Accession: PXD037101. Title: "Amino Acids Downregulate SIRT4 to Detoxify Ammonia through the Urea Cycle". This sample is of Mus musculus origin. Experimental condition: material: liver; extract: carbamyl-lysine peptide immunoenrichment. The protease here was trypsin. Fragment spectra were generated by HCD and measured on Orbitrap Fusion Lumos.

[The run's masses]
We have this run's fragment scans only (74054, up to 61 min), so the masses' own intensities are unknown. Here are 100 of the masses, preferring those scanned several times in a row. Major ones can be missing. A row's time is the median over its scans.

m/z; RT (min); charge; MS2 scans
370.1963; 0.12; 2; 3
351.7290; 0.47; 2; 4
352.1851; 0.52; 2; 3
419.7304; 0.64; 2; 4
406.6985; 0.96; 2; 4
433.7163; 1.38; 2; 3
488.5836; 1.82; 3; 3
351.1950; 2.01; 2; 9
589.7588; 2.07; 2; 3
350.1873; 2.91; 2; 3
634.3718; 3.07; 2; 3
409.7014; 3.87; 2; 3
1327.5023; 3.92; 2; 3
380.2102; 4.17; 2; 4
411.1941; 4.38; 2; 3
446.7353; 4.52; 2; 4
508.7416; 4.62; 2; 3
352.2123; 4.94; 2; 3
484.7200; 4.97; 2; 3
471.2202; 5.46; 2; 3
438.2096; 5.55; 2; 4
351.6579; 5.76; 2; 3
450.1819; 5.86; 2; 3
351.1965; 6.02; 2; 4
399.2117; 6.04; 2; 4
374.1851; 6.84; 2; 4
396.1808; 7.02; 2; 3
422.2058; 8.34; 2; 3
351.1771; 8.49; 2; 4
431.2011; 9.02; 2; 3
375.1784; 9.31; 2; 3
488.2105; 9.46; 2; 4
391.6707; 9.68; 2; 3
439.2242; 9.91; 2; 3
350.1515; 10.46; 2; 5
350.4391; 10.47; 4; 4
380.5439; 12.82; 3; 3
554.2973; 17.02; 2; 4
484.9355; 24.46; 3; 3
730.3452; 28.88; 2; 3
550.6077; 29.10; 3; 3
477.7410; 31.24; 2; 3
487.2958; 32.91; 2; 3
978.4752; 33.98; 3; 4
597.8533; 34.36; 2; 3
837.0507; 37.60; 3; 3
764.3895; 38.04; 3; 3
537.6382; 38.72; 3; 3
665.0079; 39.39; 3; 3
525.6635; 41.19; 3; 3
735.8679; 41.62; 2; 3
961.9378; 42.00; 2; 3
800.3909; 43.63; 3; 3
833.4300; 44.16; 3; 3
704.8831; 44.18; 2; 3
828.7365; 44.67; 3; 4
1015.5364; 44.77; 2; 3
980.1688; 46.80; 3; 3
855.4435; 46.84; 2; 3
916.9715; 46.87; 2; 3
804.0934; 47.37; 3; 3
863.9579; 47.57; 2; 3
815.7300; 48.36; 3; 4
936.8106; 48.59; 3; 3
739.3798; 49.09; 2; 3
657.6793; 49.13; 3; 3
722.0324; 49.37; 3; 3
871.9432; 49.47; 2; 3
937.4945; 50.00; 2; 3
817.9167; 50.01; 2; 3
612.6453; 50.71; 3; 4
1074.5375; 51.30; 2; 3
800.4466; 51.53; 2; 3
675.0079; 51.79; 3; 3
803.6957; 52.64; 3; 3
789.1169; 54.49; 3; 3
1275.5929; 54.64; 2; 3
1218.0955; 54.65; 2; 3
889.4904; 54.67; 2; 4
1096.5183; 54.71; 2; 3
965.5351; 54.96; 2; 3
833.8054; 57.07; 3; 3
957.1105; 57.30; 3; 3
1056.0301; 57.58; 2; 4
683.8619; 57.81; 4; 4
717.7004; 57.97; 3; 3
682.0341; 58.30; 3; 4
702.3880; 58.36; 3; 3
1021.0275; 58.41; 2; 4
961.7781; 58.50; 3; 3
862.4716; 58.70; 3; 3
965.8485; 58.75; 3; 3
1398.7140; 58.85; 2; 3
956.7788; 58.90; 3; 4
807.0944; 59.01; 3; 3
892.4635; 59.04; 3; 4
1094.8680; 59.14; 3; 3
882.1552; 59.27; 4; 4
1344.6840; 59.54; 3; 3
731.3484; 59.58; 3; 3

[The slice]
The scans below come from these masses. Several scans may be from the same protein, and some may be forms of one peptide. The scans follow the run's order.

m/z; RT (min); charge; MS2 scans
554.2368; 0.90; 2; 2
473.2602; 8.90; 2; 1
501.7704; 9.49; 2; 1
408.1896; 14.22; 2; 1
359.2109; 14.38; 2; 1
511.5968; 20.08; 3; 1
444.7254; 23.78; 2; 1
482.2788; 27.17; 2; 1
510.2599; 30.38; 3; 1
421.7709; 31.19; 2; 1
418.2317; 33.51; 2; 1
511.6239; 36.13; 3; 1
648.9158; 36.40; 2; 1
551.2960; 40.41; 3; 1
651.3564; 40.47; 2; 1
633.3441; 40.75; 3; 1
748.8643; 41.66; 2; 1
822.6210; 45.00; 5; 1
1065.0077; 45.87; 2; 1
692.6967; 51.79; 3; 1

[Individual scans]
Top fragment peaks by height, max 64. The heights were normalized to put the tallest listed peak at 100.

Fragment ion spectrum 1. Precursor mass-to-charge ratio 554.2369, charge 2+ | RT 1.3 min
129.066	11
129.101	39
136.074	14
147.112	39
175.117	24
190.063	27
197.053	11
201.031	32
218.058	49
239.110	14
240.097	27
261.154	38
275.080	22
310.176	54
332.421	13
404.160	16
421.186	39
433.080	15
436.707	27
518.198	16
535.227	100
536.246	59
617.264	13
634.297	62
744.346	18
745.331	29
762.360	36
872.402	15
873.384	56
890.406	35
Potential peptides:
- GC[+57.0215]QQVNC[+57.0215]NK | firm, 99%
Marked peaks: 129.101 -> y1-H2O; 147.112 -> y1; 190.063 -> a2; 218.058 -> b2; 261.154 -> y2; 275.080 -> internal NC[+57.0215]; 404.160 -> y3-NH3; 421.186 -> y3; 518.198 -> y4-NH3; 535.227 -> y4; 617.264 -> y5-NH3; 634.297 -> y5; 745.331 -> y6-NH3; 762.360 -> y6; 873.384 -> y7-NH3; 890.406 -> y7

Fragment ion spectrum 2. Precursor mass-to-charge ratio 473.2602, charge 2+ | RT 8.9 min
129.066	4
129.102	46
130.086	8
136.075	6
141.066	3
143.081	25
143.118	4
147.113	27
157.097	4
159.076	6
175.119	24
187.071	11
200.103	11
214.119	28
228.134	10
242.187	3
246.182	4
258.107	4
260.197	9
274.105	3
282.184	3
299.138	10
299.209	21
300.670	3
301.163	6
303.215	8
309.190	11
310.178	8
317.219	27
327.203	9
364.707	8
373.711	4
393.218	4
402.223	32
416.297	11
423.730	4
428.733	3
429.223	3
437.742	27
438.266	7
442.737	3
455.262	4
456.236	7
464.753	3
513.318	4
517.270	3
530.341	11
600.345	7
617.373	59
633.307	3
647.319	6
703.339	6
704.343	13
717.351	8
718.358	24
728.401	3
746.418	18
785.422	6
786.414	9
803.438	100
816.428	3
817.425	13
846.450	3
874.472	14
Potential peptides:
- AAGESNLKR | firm, 99%
Marked peaks: 129.066 -> internal AG; 143.081 -> b2; 159.076 -> internal GE-CO; 175.119 -> y1; 187.071 -> internal GE; 200.103 -> b3; 228.134 -> internal NL; 242.187 -> internal LK; 258.107 -> internal AGE; 274.105 -> internal GES; 303.215 -> y2; 309.190 -> y5 2+; 364.707 -> y6-H2O 2+; 373.711 -> y6 2+; 393.218 -> y7-H2O 2+; 402.223 -> y7 2+; 416.297 -> y3; 428.733 -> y8-H2O 2+; 429.223 -> y8-NH3 2+; 437.742 -> y8 2+; 513.318 -> y4-NH3; 530.341 -> y4; 600.345 -> y5-NH3; 617.373 -> y5; 728.401 -> y6-H2O; 746.418 -> y6; 785.422 -> y7-H2O; 786.414 -> y7-NH3; 803.438 -> y7; 874.472 -> y8

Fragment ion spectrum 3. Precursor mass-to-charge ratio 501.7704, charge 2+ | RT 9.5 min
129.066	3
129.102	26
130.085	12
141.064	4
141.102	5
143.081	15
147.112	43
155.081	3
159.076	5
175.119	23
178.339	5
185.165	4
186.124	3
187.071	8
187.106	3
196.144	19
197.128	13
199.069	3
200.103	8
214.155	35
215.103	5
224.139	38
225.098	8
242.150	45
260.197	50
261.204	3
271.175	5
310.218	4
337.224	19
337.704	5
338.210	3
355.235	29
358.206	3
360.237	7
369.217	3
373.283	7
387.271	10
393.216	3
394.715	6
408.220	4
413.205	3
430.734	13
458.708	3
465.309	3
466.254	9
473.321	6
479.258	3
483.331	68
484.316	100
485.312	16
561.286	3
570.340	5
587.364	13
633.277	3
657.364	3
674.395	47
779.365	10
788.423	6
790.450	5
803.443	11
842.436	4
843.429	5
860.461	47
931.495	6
Relative to scan 2, this peptide measures about 57.02 Da heavier. Recurring here: scan 2's b2, b3 and y1. Moved by the same mass, divided by the ion's charge: that scan's y2 to 360.237, y3 to 473.321, y4 to 587.364, y5 to 674.395, y5 2+ to 337.704.
Potential peptides:
- AAGESNLK[+57.0215]R | good, 90%
Marked peaks: 143.081 -> b2; 175.119 -> y1; 200.103 -> b3; 337.704 -> y5 2+; 360.237 -> y2; 393.216 -> y6-H2O 2+; 430.734 -> y7 2+; 466.254 -> y8 2+; 473.321 -> y3; 570.340 -> y4-NH3; 587.364 -> y4; 657.364 -> y5-NH3; 674.395 -> y5; 803.443 -> y6; 842.436 -> y7-H2O; 843.429 -> y7-NH3; 860.461 -> y7; 931.495 -> y8

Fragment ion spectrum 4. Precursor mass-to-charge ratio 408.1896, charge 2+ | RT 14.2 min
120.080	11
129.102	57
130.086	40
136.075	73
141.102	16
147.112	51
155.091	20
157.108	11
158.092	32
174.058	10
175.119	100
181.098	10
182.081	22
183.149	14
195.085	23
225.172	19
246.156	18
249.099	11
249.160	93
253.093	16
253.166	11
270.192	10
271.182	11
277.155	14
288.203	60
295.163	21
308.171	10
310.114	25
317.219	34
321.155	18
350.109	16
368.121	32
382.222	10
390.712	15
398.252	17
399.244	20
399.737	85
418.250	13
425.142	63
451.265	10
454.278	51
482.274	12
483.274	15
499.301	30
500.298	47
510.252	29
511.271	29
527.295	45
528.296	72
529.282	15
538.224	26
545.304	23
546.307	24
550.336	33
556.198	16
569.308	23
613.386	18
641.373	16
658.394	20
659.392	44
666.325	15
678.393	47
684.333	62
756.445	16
Potential peptides:
- MDDHGLK | good, 90%
Marked peaks: 129.102 -> y1-H2O; 130.086 -> y1-NH3; 147.112 -> y1; 317.219 -> y3; 454.278 -> y4; 569.308 -> y5; 666.325 -> y6-H2O; 684.333 -> y6

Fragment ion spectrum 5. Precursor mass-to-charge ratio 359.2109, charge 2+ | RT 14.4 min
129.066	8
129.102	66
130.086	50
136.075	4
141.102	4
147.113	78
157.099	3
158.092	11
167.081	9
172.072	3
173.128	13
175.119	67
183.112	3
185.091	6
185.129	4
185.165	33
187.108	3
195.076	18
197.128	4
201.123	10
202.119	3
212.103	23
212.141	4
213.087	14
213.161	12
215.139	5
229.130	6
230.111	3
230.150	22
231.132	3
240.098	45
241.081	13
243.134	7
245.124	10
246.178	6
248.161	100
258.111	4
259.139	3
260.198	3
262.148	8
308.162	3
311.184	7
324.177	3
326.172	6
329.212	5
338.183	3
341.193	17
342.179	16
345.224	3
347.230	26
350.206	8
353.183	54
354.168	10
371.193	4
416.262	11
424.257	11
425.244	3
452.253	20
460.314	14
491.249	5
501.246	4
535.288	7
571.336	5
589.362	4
Potential peptides:
- AGELSLK | good, 90%
Marked peaks: 129.066 -> b2; 129.102 -> y1-H2O; 130.086 -> y1-NH3; 147.113 -> y1; 230.111 -> a3; 240.098 -> b3-H2O; 258.111 -> b3; 260.198 -> y2; 329.212 -> y3-H2O; 347.230 -> y3; 350.206 -> precursor-H2O 2+; 353.183 -> b4-H2O; 371.193 -> b4; 460.314 -> y4; 571.336 -> y5-H2O; 589.362 -> y5

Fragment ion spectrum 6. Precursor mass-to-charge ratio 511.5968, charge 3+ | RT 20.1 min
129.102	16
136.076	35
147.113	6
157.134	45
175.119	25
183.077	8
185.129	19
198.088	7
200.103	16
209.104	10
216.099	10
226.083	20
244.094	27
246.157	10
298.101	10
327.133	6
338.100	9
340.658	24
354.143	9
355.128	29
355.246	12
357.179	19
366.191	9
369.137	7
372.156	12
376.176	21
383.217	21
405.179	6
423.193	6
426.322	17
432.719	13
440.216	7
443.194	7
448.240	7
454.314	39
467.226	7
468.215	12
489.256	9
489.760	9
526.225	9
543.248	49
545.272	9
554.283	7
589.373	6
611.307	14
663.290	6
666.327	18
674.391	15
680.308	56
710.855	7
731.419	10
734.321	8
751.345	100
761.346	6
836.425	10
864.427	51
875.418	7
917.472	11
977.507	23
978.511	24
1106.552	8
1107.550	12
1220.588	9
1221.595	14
Potential peptides:
- LAQNELIAHC[+57.0215]HAR | firm, 99%
Marked peaks: 157.134 -> a2; 175.119 -> y1; 185.129 -> b2; 200.103 -> internal AQ; 209.104 -> internal AH; 216.099 -> internal NE-CO; 226.083 -> internal NE-H2O; 244.094 -> internal NE; 246.157 -> y2; 340.658 -> y5 2+; 354.143 -> internal QNE-H2O; 357.179 -> internal NEL; 366.191 -> y3-NH3; 369.137 -> internal AHC[+57.0215]; 372.156 -> internal QNE; 376.176 -> y6 2+; 383.217 -> y3; 432.719 -> y7 2+; 489.256 -> y8 2+; 489.760 -> y8 2+ M+1; 526.225 -> y4-NH3; 543.248 -> y4; 545.272 -> y9-NH3 2+; 666.327 -> y11-NH3 2+; 680.308 -> y5; 734.321 -> y6-NH3; 751.345 -> y6; 864.427 -> y7; 977.507 -> y8; 978.511 -> y8 M+1; 1106.552 -> y9; 1220.588 -> y10

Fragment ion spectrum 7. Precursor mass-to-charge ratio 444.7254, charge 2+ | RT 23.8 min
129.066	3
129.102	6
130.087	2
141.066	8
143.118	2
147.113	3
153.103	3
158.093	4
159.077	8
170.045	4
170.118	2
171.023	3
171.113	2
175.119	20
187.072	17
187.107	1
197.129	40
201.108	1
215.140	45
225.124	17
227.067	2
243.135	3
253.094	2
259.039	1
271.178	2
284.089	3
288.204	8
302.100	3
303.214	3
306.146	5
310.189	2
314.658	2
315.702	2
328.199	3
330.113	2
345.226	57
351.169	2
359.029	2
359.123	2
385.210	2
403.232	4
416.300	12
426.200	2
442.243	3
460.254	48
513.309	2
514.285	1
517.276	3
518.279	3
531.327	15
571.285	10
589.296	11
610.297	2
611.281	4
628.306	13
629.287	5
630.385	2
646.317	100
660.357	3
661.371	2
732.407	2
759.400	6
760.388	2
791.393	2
Potential peptides:
- ELGEDGLR | firm, 99%
Marked peaks: 143.118 -> internal LG-CO; 158.093 -> y1-NH3; 159.077 -> internal GE-CO; 171.113 -> internal LG; 175.119 -> y1; 187.072 -> internal GE; 215.140 -> a2; 225.124 -> b2-H2O; 243.135 -> b2; 271.178 -> y2-NH3; 284.089 -> internal GED-H2O; 288.204 -> y2; 302.100 -> internal GED; 314.658 -> y6-H2O 2+; 328.199 -> y3-NH3; 345.226 -> y3; 359.123 -> internal GEDG; 442.243 -> y4-H2O; 460.254 -> y4; 571.285 -> y5-H2O; 589.296 -> y5; 628.306 -> y6-H2O; 629.287 -> y6-NH3; 646.317 -> y6; 759.400 -> y7

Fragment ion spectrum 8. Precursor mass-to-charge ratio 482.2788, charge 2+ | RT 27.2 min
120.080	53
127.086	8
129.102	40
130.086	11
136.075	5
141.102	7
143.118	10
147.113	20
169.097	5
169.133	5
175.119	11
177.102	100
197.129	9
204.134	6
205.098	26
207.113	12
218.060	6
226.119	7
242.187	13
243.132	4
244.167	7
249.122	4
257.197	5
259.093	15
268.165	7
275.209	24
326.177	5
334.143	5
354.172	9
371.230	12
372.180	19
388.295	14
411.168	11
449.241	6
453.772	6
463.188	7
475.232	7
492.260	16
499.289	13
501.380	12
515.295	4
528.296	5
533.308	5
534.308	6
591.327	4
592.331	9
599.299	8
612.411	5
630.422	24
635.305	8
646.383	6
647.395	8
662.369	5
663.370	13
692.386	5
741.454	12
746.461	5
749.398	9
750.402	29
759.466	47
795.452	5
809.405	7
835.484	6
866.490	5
Potential peptides:
- GFEEIIKK | firm, 99%
Marked peaks: 120.080 -> F immonium; 129.102 -> y1-H2O; 130.086 -> y1-NH3; 147.113 -> y1; 177.102 -> a2; 205.098 -> b2; 242.187 -> internal IK; 257.197 -> y2-H2O; 259.093 -> internal EE; 275.209 -> y2; 334.143 -> b3; 371.230 -> y6-H2O 2+; 372.180 -> internal EEI; 388.295 -> y3; 453.772 -> y7 2+; 463.188 -> b4; 501.380 -> y4; 612.411 -> y5-H2O; 630.422 -> y5; 741.454 -> y6-H2O; 759.466 -> y6

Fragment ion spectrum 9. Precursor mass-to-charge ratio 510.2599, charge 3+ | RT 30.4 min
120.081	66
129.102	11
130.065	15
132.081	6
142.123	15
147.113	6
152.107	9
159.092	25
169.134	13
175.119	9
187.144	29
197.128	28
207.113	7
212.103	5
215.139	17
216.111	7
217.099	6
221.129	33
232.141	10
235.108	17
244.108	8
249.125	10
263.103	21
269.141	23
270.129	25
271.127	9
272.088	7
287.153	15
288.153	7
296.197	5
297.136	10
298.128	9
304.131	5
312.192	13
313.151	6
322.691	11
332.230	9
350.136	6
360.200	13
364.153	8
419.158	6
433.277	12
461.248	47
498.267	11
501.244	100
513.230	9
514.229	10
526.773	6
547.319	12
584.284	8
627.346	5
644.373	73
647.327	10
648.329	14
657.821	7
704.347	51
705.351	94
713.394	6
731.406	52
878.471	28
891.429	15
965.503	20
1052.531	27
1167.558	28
Potential peptides:
- LTFDSSFSPNTGKK | firm, 99%
Marked peaks: 120.081 -> F immonium; 129.102 -> y1-H2O; 147.113 -> y1; 187.144 -> a2; 197.128 -> b2-H2O; 215.139 -> b2; 313.151 -> internal PNT; 322.691 -> y6 2+; 332.230 -> y3; 350.136 -> internal FDS; 364.153 -> internal TFD; 433.277 -> y4; 498.267 -> internal PNTGK; 526.773 -> y10 2+; 547.319 -> y5; 584.284 -> y11 2+; 627.346 -> y6-NH3; 644.373 -> y6; 657.821 -> y12 2+; 713.394 -> y7-H2O; 731.406 -> y7; 878.471 -> y8; 965.503 -> y9; 1052.531 -> y10; 1167.558 -> y11
Probable second peptide in the scan: QWGWTQGR, 2+, precursor 509.75. Ions: 175.119 -> y1; 232.141 -> y2; 360.200 -> y3; 461.248 -> y4; 647.327 -> y5; 704.347 -> y6

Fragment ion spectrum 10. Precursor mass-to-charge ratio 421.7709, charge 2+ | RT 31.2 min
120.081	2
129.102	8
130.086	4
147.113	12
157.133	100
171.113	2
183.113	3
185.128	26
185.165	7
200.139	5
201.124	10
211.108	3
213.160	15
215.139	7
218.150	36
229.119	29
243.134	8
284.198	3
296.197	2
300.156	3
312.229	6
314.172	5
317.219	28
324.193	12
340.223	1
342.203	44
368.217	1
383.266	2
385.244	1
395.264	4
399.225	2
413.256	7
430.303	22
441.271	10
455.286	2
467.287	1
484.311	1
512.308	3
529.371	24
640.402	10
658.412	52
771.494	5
Potential peptides:
- ALEVLVAK | firm, 99%
Marked peaks: 129.102 -> y1-H2O; 130.086 -> y1-NH3; 147.113 -> y1; 157.133 -> a2; 171.113 -> internal VA; 185.128 -> b2; 185.165 -> internal VL-CO; 200.139 -> y2-H2O; 201.124 -> y2-NH3; 211.108 -> internal EV-H2O; 213.160 -> internal VL; 215.139 -> internal LE-CO; 218.150 -> y2; 229.119 -> internal EV; 243.134 -> internal LE; 284.198 -> internal LVA; 312.229 -> internal VLV; 314.172 -> b3; 317.219 -> y3; 324.193 -> internal LEV-H2O; 342.203 -> internal LEV; 383.266 -> internal VLVA; 413.256 -> precursor-NH3 2+; 430.303 -> y4; 441.271 -> internal EVLV; 455.286 -> internal LEVL; 529.371 -> y5; 640.402 -> y6-H2O; 658.412 -> y6; 771.494 -> y7

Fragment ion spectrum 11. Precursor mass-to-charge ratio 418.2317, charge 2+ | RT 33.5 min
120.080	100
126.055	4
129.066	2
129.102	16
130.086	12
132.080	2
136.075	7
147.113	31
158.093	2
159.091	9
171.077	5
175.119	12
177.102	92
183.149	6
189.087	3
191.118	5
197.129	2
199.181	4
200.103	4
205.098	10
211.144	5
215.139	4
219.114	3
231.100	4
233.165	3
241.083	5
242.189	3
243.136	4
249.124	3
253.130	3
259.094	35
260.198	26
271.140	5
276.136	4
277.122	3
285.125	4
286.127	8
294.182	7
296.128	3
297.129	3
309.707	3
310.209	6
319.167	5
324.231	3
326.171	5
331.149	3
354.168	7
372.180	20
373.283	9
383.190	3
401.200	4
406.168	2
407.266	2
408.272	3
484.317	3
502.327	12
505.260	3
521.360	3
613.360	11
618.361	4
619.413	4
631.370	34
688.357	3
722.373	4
Compared with scan 8, this peptide measures about 128.09 Da lighter. The peaks in common include scan 8's b2 and y1. Shifted by that mass: that scan's y3 to 260.198 (y2 here), y4 to 373.283 (y3 here), y5 to 502.327 (y4 here), y6 to 631.370 (y5 here).
Potential peptides:
- GFEEIIK | firm, 99%
Marked peaks: 120.080 -> F immonium; 129.102 -> y1-H2O; 130.086 -> y1-NH3; 147.113 -> y1; 177.102 -> a2; 205.098 -> b2; 215.139 -> internal EI-CO; 231.100 -> internal EE-CO; 241.083 -> internal EE-H2O; 242.189 -> y2-H2O; 243.136 -> internal EI; 249.124 -> internal FE-CO; 259.094 -> internal EE; 260.198 -> y2; 277.122 -> internal FE; 354.168 -> internal EEI-H2O; 372.180 -> internal EEI; 373.283 -> y3; 484.317 -> y4-H2O; 502.327 -> y4; 613.360 -> y5-H2O; 631.370 -> y5

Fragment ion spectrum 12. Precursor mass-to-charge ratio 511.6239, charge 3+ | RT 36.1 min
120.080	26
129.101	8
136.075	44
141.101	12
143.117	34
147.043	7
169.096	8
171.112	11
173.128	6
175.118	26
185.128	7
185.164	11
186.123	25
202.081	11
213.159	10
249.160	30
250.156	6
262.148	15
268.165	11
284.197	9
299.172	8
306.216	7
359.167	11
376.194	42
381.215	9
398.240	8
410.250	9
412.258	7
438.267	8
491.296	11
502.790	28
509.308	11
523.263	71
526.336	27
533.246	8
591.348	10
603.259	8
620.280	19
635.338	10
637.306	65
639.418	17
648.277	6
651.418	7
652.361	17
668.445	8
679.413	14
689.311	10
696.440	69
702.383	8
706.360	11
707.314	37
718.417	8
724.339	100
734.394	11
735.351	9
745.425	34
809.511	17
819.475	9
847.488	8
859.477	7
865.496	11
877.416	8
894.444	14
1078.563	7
Potential peptides:
- GLVK[+57.0215]ALGLSNFNSR | fair, 70%
Marked peaks: 120.080 -> F immonium; 143.117 -> a2; 171.112 -> b2; 175.118 -> y1; 185.128 -> internal AL; 185.164 -> internal LV-CO; 202.081 -> internal SN; 213.159 -> internal LV; 262.148 -> y2; 284.197 -> internal LGL; 359.167 -> y3-NH3; 376.194 -> y3; 438.267 -> b4-NH3; 509.308 -> b5-NH3; 523.263 -> y4; 526.336 -> b5; 620.280 -> y5-NH3; 637.306 -> y5; 639.418 -> b6; 668.445 -> a7; 679.413 -> b7-NH3; 696.440 -> b7; 707.314 -> y6-NH3; 724.339 -> y6; 877.416 -> y8-NH3; 894.444 -> y8; 1078.563 -> y10

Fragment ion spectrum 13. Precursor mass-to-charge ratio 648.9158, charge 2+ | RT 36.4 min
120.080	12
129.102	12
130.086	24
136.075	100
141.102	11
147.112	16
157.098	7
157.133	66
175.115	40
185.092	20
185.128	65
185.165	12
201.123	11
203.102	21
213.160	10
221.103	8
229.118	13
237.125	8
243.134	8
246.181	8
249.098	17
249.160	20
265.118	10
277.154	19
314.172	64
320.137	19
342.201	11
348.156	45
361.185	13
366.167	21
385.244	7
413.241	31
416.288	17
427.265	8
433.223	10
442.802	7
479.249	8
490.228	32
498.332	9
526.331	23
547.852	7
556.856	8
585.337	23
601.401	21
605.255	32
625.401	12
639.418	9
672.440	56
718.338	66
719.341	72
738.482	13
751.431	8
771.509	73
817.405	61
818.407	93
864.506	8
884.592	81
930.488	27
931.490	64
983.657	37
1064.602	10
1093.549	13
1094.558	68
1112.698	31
Against scan 10, the neutral mass is about 454.29 Da heavier. Shared peaks include that scan's b2, b3 and y1. Moved by the same mass: scan 10's y2 to 672.440 (y6 here), y3 to 771.509 (y7 here), y4 to 884.592 (y8 here), y5 to 983.657 (y9 here), y6 to 1112.698 (y10 here).
Potential peptides:
- ALEVLVAK[+57.0215]GLVK | fair, 75%
Marked peaks: 129.102 -> y1-H2O; 130.086 -> y1-NH3; 147.112 -> y1; 157.133 -> a2; 185.128 -> b2; 246.181 -> y2; 314.172 -> b3; 342.201 -> internal LEV; 385.244 -> a4; 413.241 -> b4; 416.288 -> y4; 427.265 -> internal AK[+57.0215]GL; 442.802 -> y8 2+; 498.332 -> a5; 526.331 -> b5; 547.852 -> y10-H2O 2+; 556.856 -> y10 2+; 601.401 -> y5; 625.401 -> b6; 672.440 -> y6; 771.509 -> y7; 864.506 -> b8-NH3; 884.592 -> y8; 983.657 -> y9; 1112.698 -> y10

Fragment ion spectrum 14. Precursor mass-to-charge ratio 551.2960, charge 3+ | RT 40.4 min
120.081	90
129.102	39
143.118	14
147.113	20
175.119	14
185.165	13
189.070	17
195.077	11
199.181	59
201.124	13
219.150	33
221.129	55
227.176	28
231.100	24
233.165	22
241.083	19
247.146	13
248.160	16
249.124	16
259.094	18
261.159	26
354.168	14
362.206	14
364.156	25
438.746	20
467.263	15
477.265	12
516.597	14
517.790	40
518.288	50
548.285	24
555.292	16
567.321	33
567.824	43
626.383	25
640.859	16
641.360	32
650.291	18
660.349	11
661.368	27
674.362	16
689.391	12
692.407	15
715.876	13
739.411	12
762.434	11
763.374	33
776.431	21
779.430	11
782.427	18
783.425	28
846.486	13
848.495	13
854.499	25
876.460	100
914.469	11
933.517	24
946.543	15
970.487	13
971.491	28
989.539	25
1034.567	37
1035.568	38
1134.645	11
Potential peptides:
- EELFVTSK[+57.0215]LWNTK | good, 90%
Marked peaks: 120.081 -> F immonium; 129.102 -> y1-H2O; 147.113 -> y1; 231.100 -> a2; 241.083 -> b2-H2O; 248.160 -> y2; 259.094 -> b2; 354.168 -> b3-H2O; 362.206 -> y3; 467.263 -> y7 2+; 517.790 -> y8 2+; 518.288 -> y8 2+ M+1; 548.285 -> y4; 567.321 -> y9 2+; 567.824 -> y9 2+ M+1; 640.859 -> y10 2+; 661.368 -> y5; 846.486 -> y6; 933.517 -> y7; 1034.567 -> y8; 1035.568 -> y8 M+1

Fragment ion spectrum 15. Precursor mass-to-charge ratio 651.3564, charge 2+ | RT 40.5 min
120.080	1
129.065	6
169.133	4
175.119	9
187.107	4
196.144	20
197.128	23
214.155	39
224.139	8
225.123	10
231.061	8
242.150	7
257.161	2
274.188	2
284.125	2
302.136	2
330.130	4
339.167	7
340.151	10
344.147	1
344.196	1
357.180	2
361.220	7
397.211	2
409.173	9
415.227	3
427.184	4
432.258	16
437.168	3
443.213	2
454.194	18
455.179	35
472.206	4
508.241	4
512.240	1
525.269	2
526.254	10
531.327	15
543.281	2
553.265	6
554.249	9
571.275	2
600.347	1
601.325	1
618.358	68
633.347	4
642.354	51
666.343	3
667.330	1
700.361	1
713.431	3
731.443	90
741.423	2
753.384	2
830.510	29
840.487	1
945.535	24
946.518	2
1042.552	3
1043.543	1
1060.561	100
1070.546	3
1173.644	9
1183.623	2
Potential peptides:
- QIDDVLSVASVR | firm, 99%
Marked peaks: 175.119 -> y1; 187.107 -> internal SV; 214.155 -> a2; 224.139 -> b2-H2O; 225.123 -> b2-NH3; 231.061 -> internal DD; 242.150 -> b2; 257.161 -> y2-NH3; 274.188 -> y2; 330.130 -> internal DDV; 339.167 -> b3-H2O; 340.151 -> b3-NH3; 344.147 -> internal IDD; 344.196 -> y3-NH3; 357.180 -> b3; 361.220 -> y3; 415.227 -> y4-NH3; 432.258 -> y4; 443.213 -> internal IDDV; 454.194 -> b4-H2O; 455.179 -> b4-NH3; 472.206 -> b4; 531.327 -> y5; 543.281 -> a5; 553.265 -> b5-H2O; 554.249 -> b5-NH3; 571.275 -> b5; 600.347 -> y6-H2O; 601.325 -> y6-NH3; 618.358 -> y6; 642.354 -> precursor-H2O 2+; 666.343 -> b6-H2O; 667.330 -> b6-NH3; 713.431 -> y7-H2O; 731.443 -> y7; 753.384 -> b7-H2O; 830.510 -> y8; 945.535 -> y9; 1042.552 -> y10-H2O; 1043.543 -> y10-NH3; 1060.561 -> y10; 1173.644 -> y11

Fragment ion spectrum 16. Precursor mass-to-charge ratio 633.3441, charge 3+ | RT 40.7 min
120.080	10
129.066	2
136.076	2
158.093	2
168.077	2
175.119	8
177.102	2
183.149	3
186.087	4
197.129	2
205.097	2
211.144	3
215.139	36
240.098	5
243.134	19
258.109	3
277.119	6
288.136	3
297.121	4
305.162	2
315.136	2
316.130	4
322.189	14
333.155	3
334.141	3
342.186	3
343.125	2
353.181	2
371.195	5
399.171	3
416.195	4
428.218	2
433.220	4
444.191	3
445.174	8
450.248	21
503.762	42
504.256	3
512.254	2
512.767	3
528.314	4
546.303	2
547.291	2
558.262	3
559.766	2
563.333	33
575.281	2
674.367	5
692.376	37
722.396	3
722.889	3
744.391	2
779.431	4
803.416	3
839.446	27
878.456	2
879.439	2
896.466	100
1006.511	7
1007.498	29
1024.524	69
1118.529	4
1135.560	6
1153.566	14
Potential peptides:
- MPLIGLGTWK[+57.0215]SEPGQVK | speculative, 30%
Marked peaks: 342.186 -> b3; 528.314 -> y5; 722.396 -> y13 2+; 744.391 -> y7

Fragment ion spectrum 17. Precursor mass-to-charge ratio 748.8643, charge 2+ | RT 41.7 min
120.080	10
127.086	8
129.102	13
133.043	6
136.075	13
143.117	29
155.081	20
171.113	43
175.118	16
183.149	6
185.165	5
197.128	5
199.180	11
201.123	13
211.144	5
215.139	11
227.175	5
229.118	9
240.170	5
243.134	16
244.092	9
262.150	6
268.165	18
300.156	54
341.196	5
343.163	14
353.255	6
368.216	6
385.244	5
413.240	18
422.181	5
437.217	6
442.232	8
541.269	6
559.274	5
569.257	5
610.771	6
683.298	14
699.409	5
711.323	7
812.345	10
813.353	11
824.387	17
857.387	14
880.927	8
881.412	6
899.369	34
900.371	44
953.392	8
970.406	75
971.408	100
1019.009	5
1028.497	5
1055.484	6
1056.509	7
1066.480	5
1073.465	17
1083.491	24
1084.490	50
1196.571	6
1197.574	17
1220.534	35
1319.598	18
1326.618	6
Potential peptides:
- GLELIASENFC[+57.0215]SR with an M+1 precursor | good, 90%
Marked peaks: 120.080 -> F immonium; 133.043 -> C(cam) immonium; 143.117 -> a2; 171.113 -> b2; 175.118 -> y1; 262.150 -> y2; 300.156 -> b3; 385.244 -> a4; 413.240 -> b4; 422.181 -> y3; 569.257 -> y4; 683.298 -> y5; 812.345 -> y6; 813.353 -> y6 M+1; 899.369 -> y7; 900.371 -> y7 M+1; 953.392 -> y8-NH3; 970.406 -> y8; 971.408 -> y8 M+1; 1066.480 -> y9-NH3; 1083.491 -> y9; 1084.490 -> y9 M+1; 1196.571 -> y10; 1197.574 -> y10 M+1

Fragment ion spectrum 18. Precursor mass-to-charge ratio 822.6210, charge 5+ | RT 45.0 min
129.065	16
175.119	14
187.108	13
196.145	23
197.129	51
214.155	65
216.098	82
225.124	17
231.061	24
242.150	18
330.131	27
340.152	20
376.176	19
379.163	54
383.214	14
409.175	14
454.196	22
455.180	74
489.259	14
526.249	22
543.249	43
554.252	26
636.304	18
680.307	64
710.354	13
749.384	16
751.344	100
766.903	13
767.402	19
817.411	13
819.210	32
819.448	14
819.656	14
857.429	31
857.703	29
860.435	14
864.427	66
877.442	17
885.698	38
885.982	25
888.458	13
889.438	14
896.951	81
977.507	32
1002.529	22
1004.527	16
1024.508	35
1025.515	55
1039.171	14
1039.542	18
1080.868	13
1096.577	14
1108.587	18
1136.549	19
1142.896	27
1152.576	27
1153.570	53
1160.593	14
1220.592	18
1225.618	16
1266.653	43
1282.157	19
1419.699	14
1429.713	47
Relative to scan 6, the neutral mass is about 2576.30 Da heavier. Shared peaks include that scan's y4, y5, y6, y6 2+, y7, y8, y8 2+ and y10.
Potential peptides:
- QIDDVLSVASVRPAVLQVEC[+57.0215]HPYLAQNELIAHC[+57.0215]HAR | good, 90%
Marked peaks: 175.119 -> y1; 187.108 -> internal SV; 214.155 -> a2; 225.124 -> b2-NH3; 231.061 -> internal DD; 242.150 -> b2; 330.131 -> internal DDV; 340.152 -> b3-NH3; 376.176 -> y6 2+; 383.214 -> y3; 454.196 -> b4-H2O; 455.180 -> b4-NH3; 489.259 -> y8 2+; 543.249 -> y4; 554.252 -> b5-NH3; 680.307 -> y5; 710.354 -> y12 2+; 751.344 -> y6; 766.903 -> y13 2+; 767.402 -> y13 2+ M+1; 819.210 -> precursor-NH3 5+; 864.427 -> y7; 896.951 -> y15 2+; 977.507 -> y8; 1220.592 -> y10; 1266.653 -> b12-NH3; 1419.699 -> y12

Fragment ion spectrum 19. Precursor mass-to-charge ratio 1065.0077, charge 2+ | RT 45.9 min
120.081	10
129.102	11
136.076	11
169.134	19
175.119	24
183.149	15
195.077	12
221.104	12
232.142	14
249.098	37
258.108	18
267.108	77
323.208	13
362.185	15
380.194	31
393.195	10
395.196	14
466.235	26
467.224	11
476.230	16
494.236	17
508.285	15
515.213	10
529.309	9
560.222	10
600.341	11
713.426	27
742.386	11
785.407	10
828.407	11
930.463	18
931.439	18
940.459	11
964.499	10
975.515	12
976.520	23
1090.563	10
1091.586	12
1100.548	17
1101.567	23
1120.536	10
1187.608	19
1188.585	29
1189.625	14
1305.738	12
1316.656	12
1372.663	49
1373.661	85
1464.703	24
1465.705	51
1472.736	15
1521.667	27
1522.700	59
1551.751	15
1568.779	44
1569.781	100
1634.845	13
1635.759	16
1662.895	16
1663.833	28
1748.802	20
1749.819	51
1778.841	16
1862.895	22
Potential peptides: unassigned

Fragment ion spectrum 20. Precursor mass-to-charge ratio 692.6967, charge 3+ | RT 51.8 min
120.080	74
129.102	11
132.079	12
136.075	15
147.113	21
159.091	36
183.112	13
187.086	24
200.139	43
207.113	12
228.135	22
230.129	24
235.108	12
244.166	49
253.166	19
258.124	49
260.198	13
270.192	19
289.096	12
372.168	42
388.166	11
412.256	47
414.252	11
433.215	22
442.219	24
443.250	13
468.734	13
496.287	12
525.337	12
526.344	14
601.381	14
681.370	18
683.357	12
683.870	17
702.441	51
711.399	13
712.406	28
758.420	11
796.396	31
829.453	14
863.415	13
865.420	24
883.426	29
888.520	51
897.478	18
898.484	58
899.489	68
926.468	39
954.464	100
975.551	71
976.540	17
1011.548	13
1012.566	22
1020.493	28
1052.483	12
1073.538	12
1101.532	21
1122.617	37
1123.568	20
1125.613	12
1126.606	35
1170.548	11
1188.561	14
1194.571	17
Potential peptides:
- IRPEGQDSAFSWTDLLIK | firm, 99%
Marked peaks: 120.080 -> F immonium; 129.102 -> y1-H2O; 147.113 -> y1; 159.091 -> W immonium; 207.113 -> internal FS-CO; 235.108 -> internal FS; 253.166 -> b2-NH3; 260.198 -> y2; 270.192 -> b2; 433.215 -> b8-H2O 2+; 442.219 -> b8 2+; 443.250 -> internal TDLL; 468.734 -> b9-H2O 2+; 496.287 -> b4; 681.370 -> b6; 702.441 -> y6; 796.396 -> b7; 865.420 -> b8-H2O; 883.426 -> b8; 888.520 -> y7; 926.468 -> a9; 954.464 -> b9; 975.551 -> y8; 1073.538 -> a10; 1101.532 -> b10; 1122.617 -> y9; 1170.548 -> b11-H2O; 1188.561 -> b11

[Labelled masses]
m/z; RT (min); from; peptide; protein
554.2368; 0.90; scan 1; GC[+57.0215]QQVNC[+57.0215]NK; Zc3hav1
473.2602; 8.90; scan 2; AAGESNLKR; Aldh1b1
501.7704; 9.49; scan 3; AAGESNLK[+57.0215]R; Aldh1b1
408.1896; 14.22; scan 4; MDDHGLK; Zc3hav1
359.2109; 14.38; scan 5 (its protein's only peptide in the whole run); AGELSLK; Cttnbp2nl (rests on one peptide)
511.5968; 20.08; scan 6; LAQNELIAHC[+57.0215]HAR; Akr1a1
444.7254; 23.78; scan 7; ELGEDGLR; Aldh1b1
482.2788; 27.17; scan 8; GFEEIIKK; Tomm70
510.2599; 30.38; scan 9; LTFDSSFSPNTGKK; Vdac1
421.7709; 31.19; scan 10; ALEVLVAK; Akr1a1
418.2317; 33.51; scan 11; GFEEIIK; Tomm70
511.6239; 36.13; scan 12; GLVK[+57.0215]ALGLSNFNSR (uncertain); Akr1a1, if the peptide is right
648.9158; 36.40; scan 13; ALEVLVAK[+57.0215]GLVK (uncertain); Akr1a1, if the peptide is right
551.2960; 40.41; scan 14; EELFVTSK[+57.0215]LWNTK; Akr1a1
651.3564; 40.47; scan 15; QIDDVLSVASVR; Akr1a1
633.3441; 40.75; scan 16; MPLIGLGTWK[+57.0215]SEPGQVK (only a guess); Akr1a1, if the peptide is right
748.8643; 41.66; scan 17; GLELIASENFC[+57.0215]SR with an M+1 precursor; Shmt2
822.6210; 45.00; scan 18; QIDDVLSVASVRPAVLQVEC[+57.0215]HPYLAQNELIAHC[+57.0215]HAR; Akr1a1
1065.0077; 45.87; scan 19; unassigned; -
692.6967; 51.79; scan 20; IRPEGQDSAFSWTDLLIK; Mars1

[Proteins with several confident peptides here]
- Scans 1 and 4: 2 peptides of Zinc finger CCCH-type antiviral protein 1 (Zc3hav1, Q3UPF5). These scans cover residues 595-601 and 611-619 of its 946 residues.
- Scans 2, 3 and 7: 2 peptides of Aldehyde dehydrogenase X, mitochondrial (Aldh1b1, Q9CZS1). These scans cover residues 275-283 and 495-502 of its 519 residues.
- Scans 6, 10, 14, 15 and 18: 5 peptides of Aldo-keto reductase family 1 member A1 (Akr1a1, Q9JII6). These scans cover residues 73-85, 146-153 and 168-203 of its 325 residues. Scans 12, 13 and 16 may belong here too.
- Scans 8 and 11: 2 peptides of Mitochondrial import receptor subunit TOM70 (Tomm70, Q9CZW5). These scans cover residues 467-474 of its 611 residues.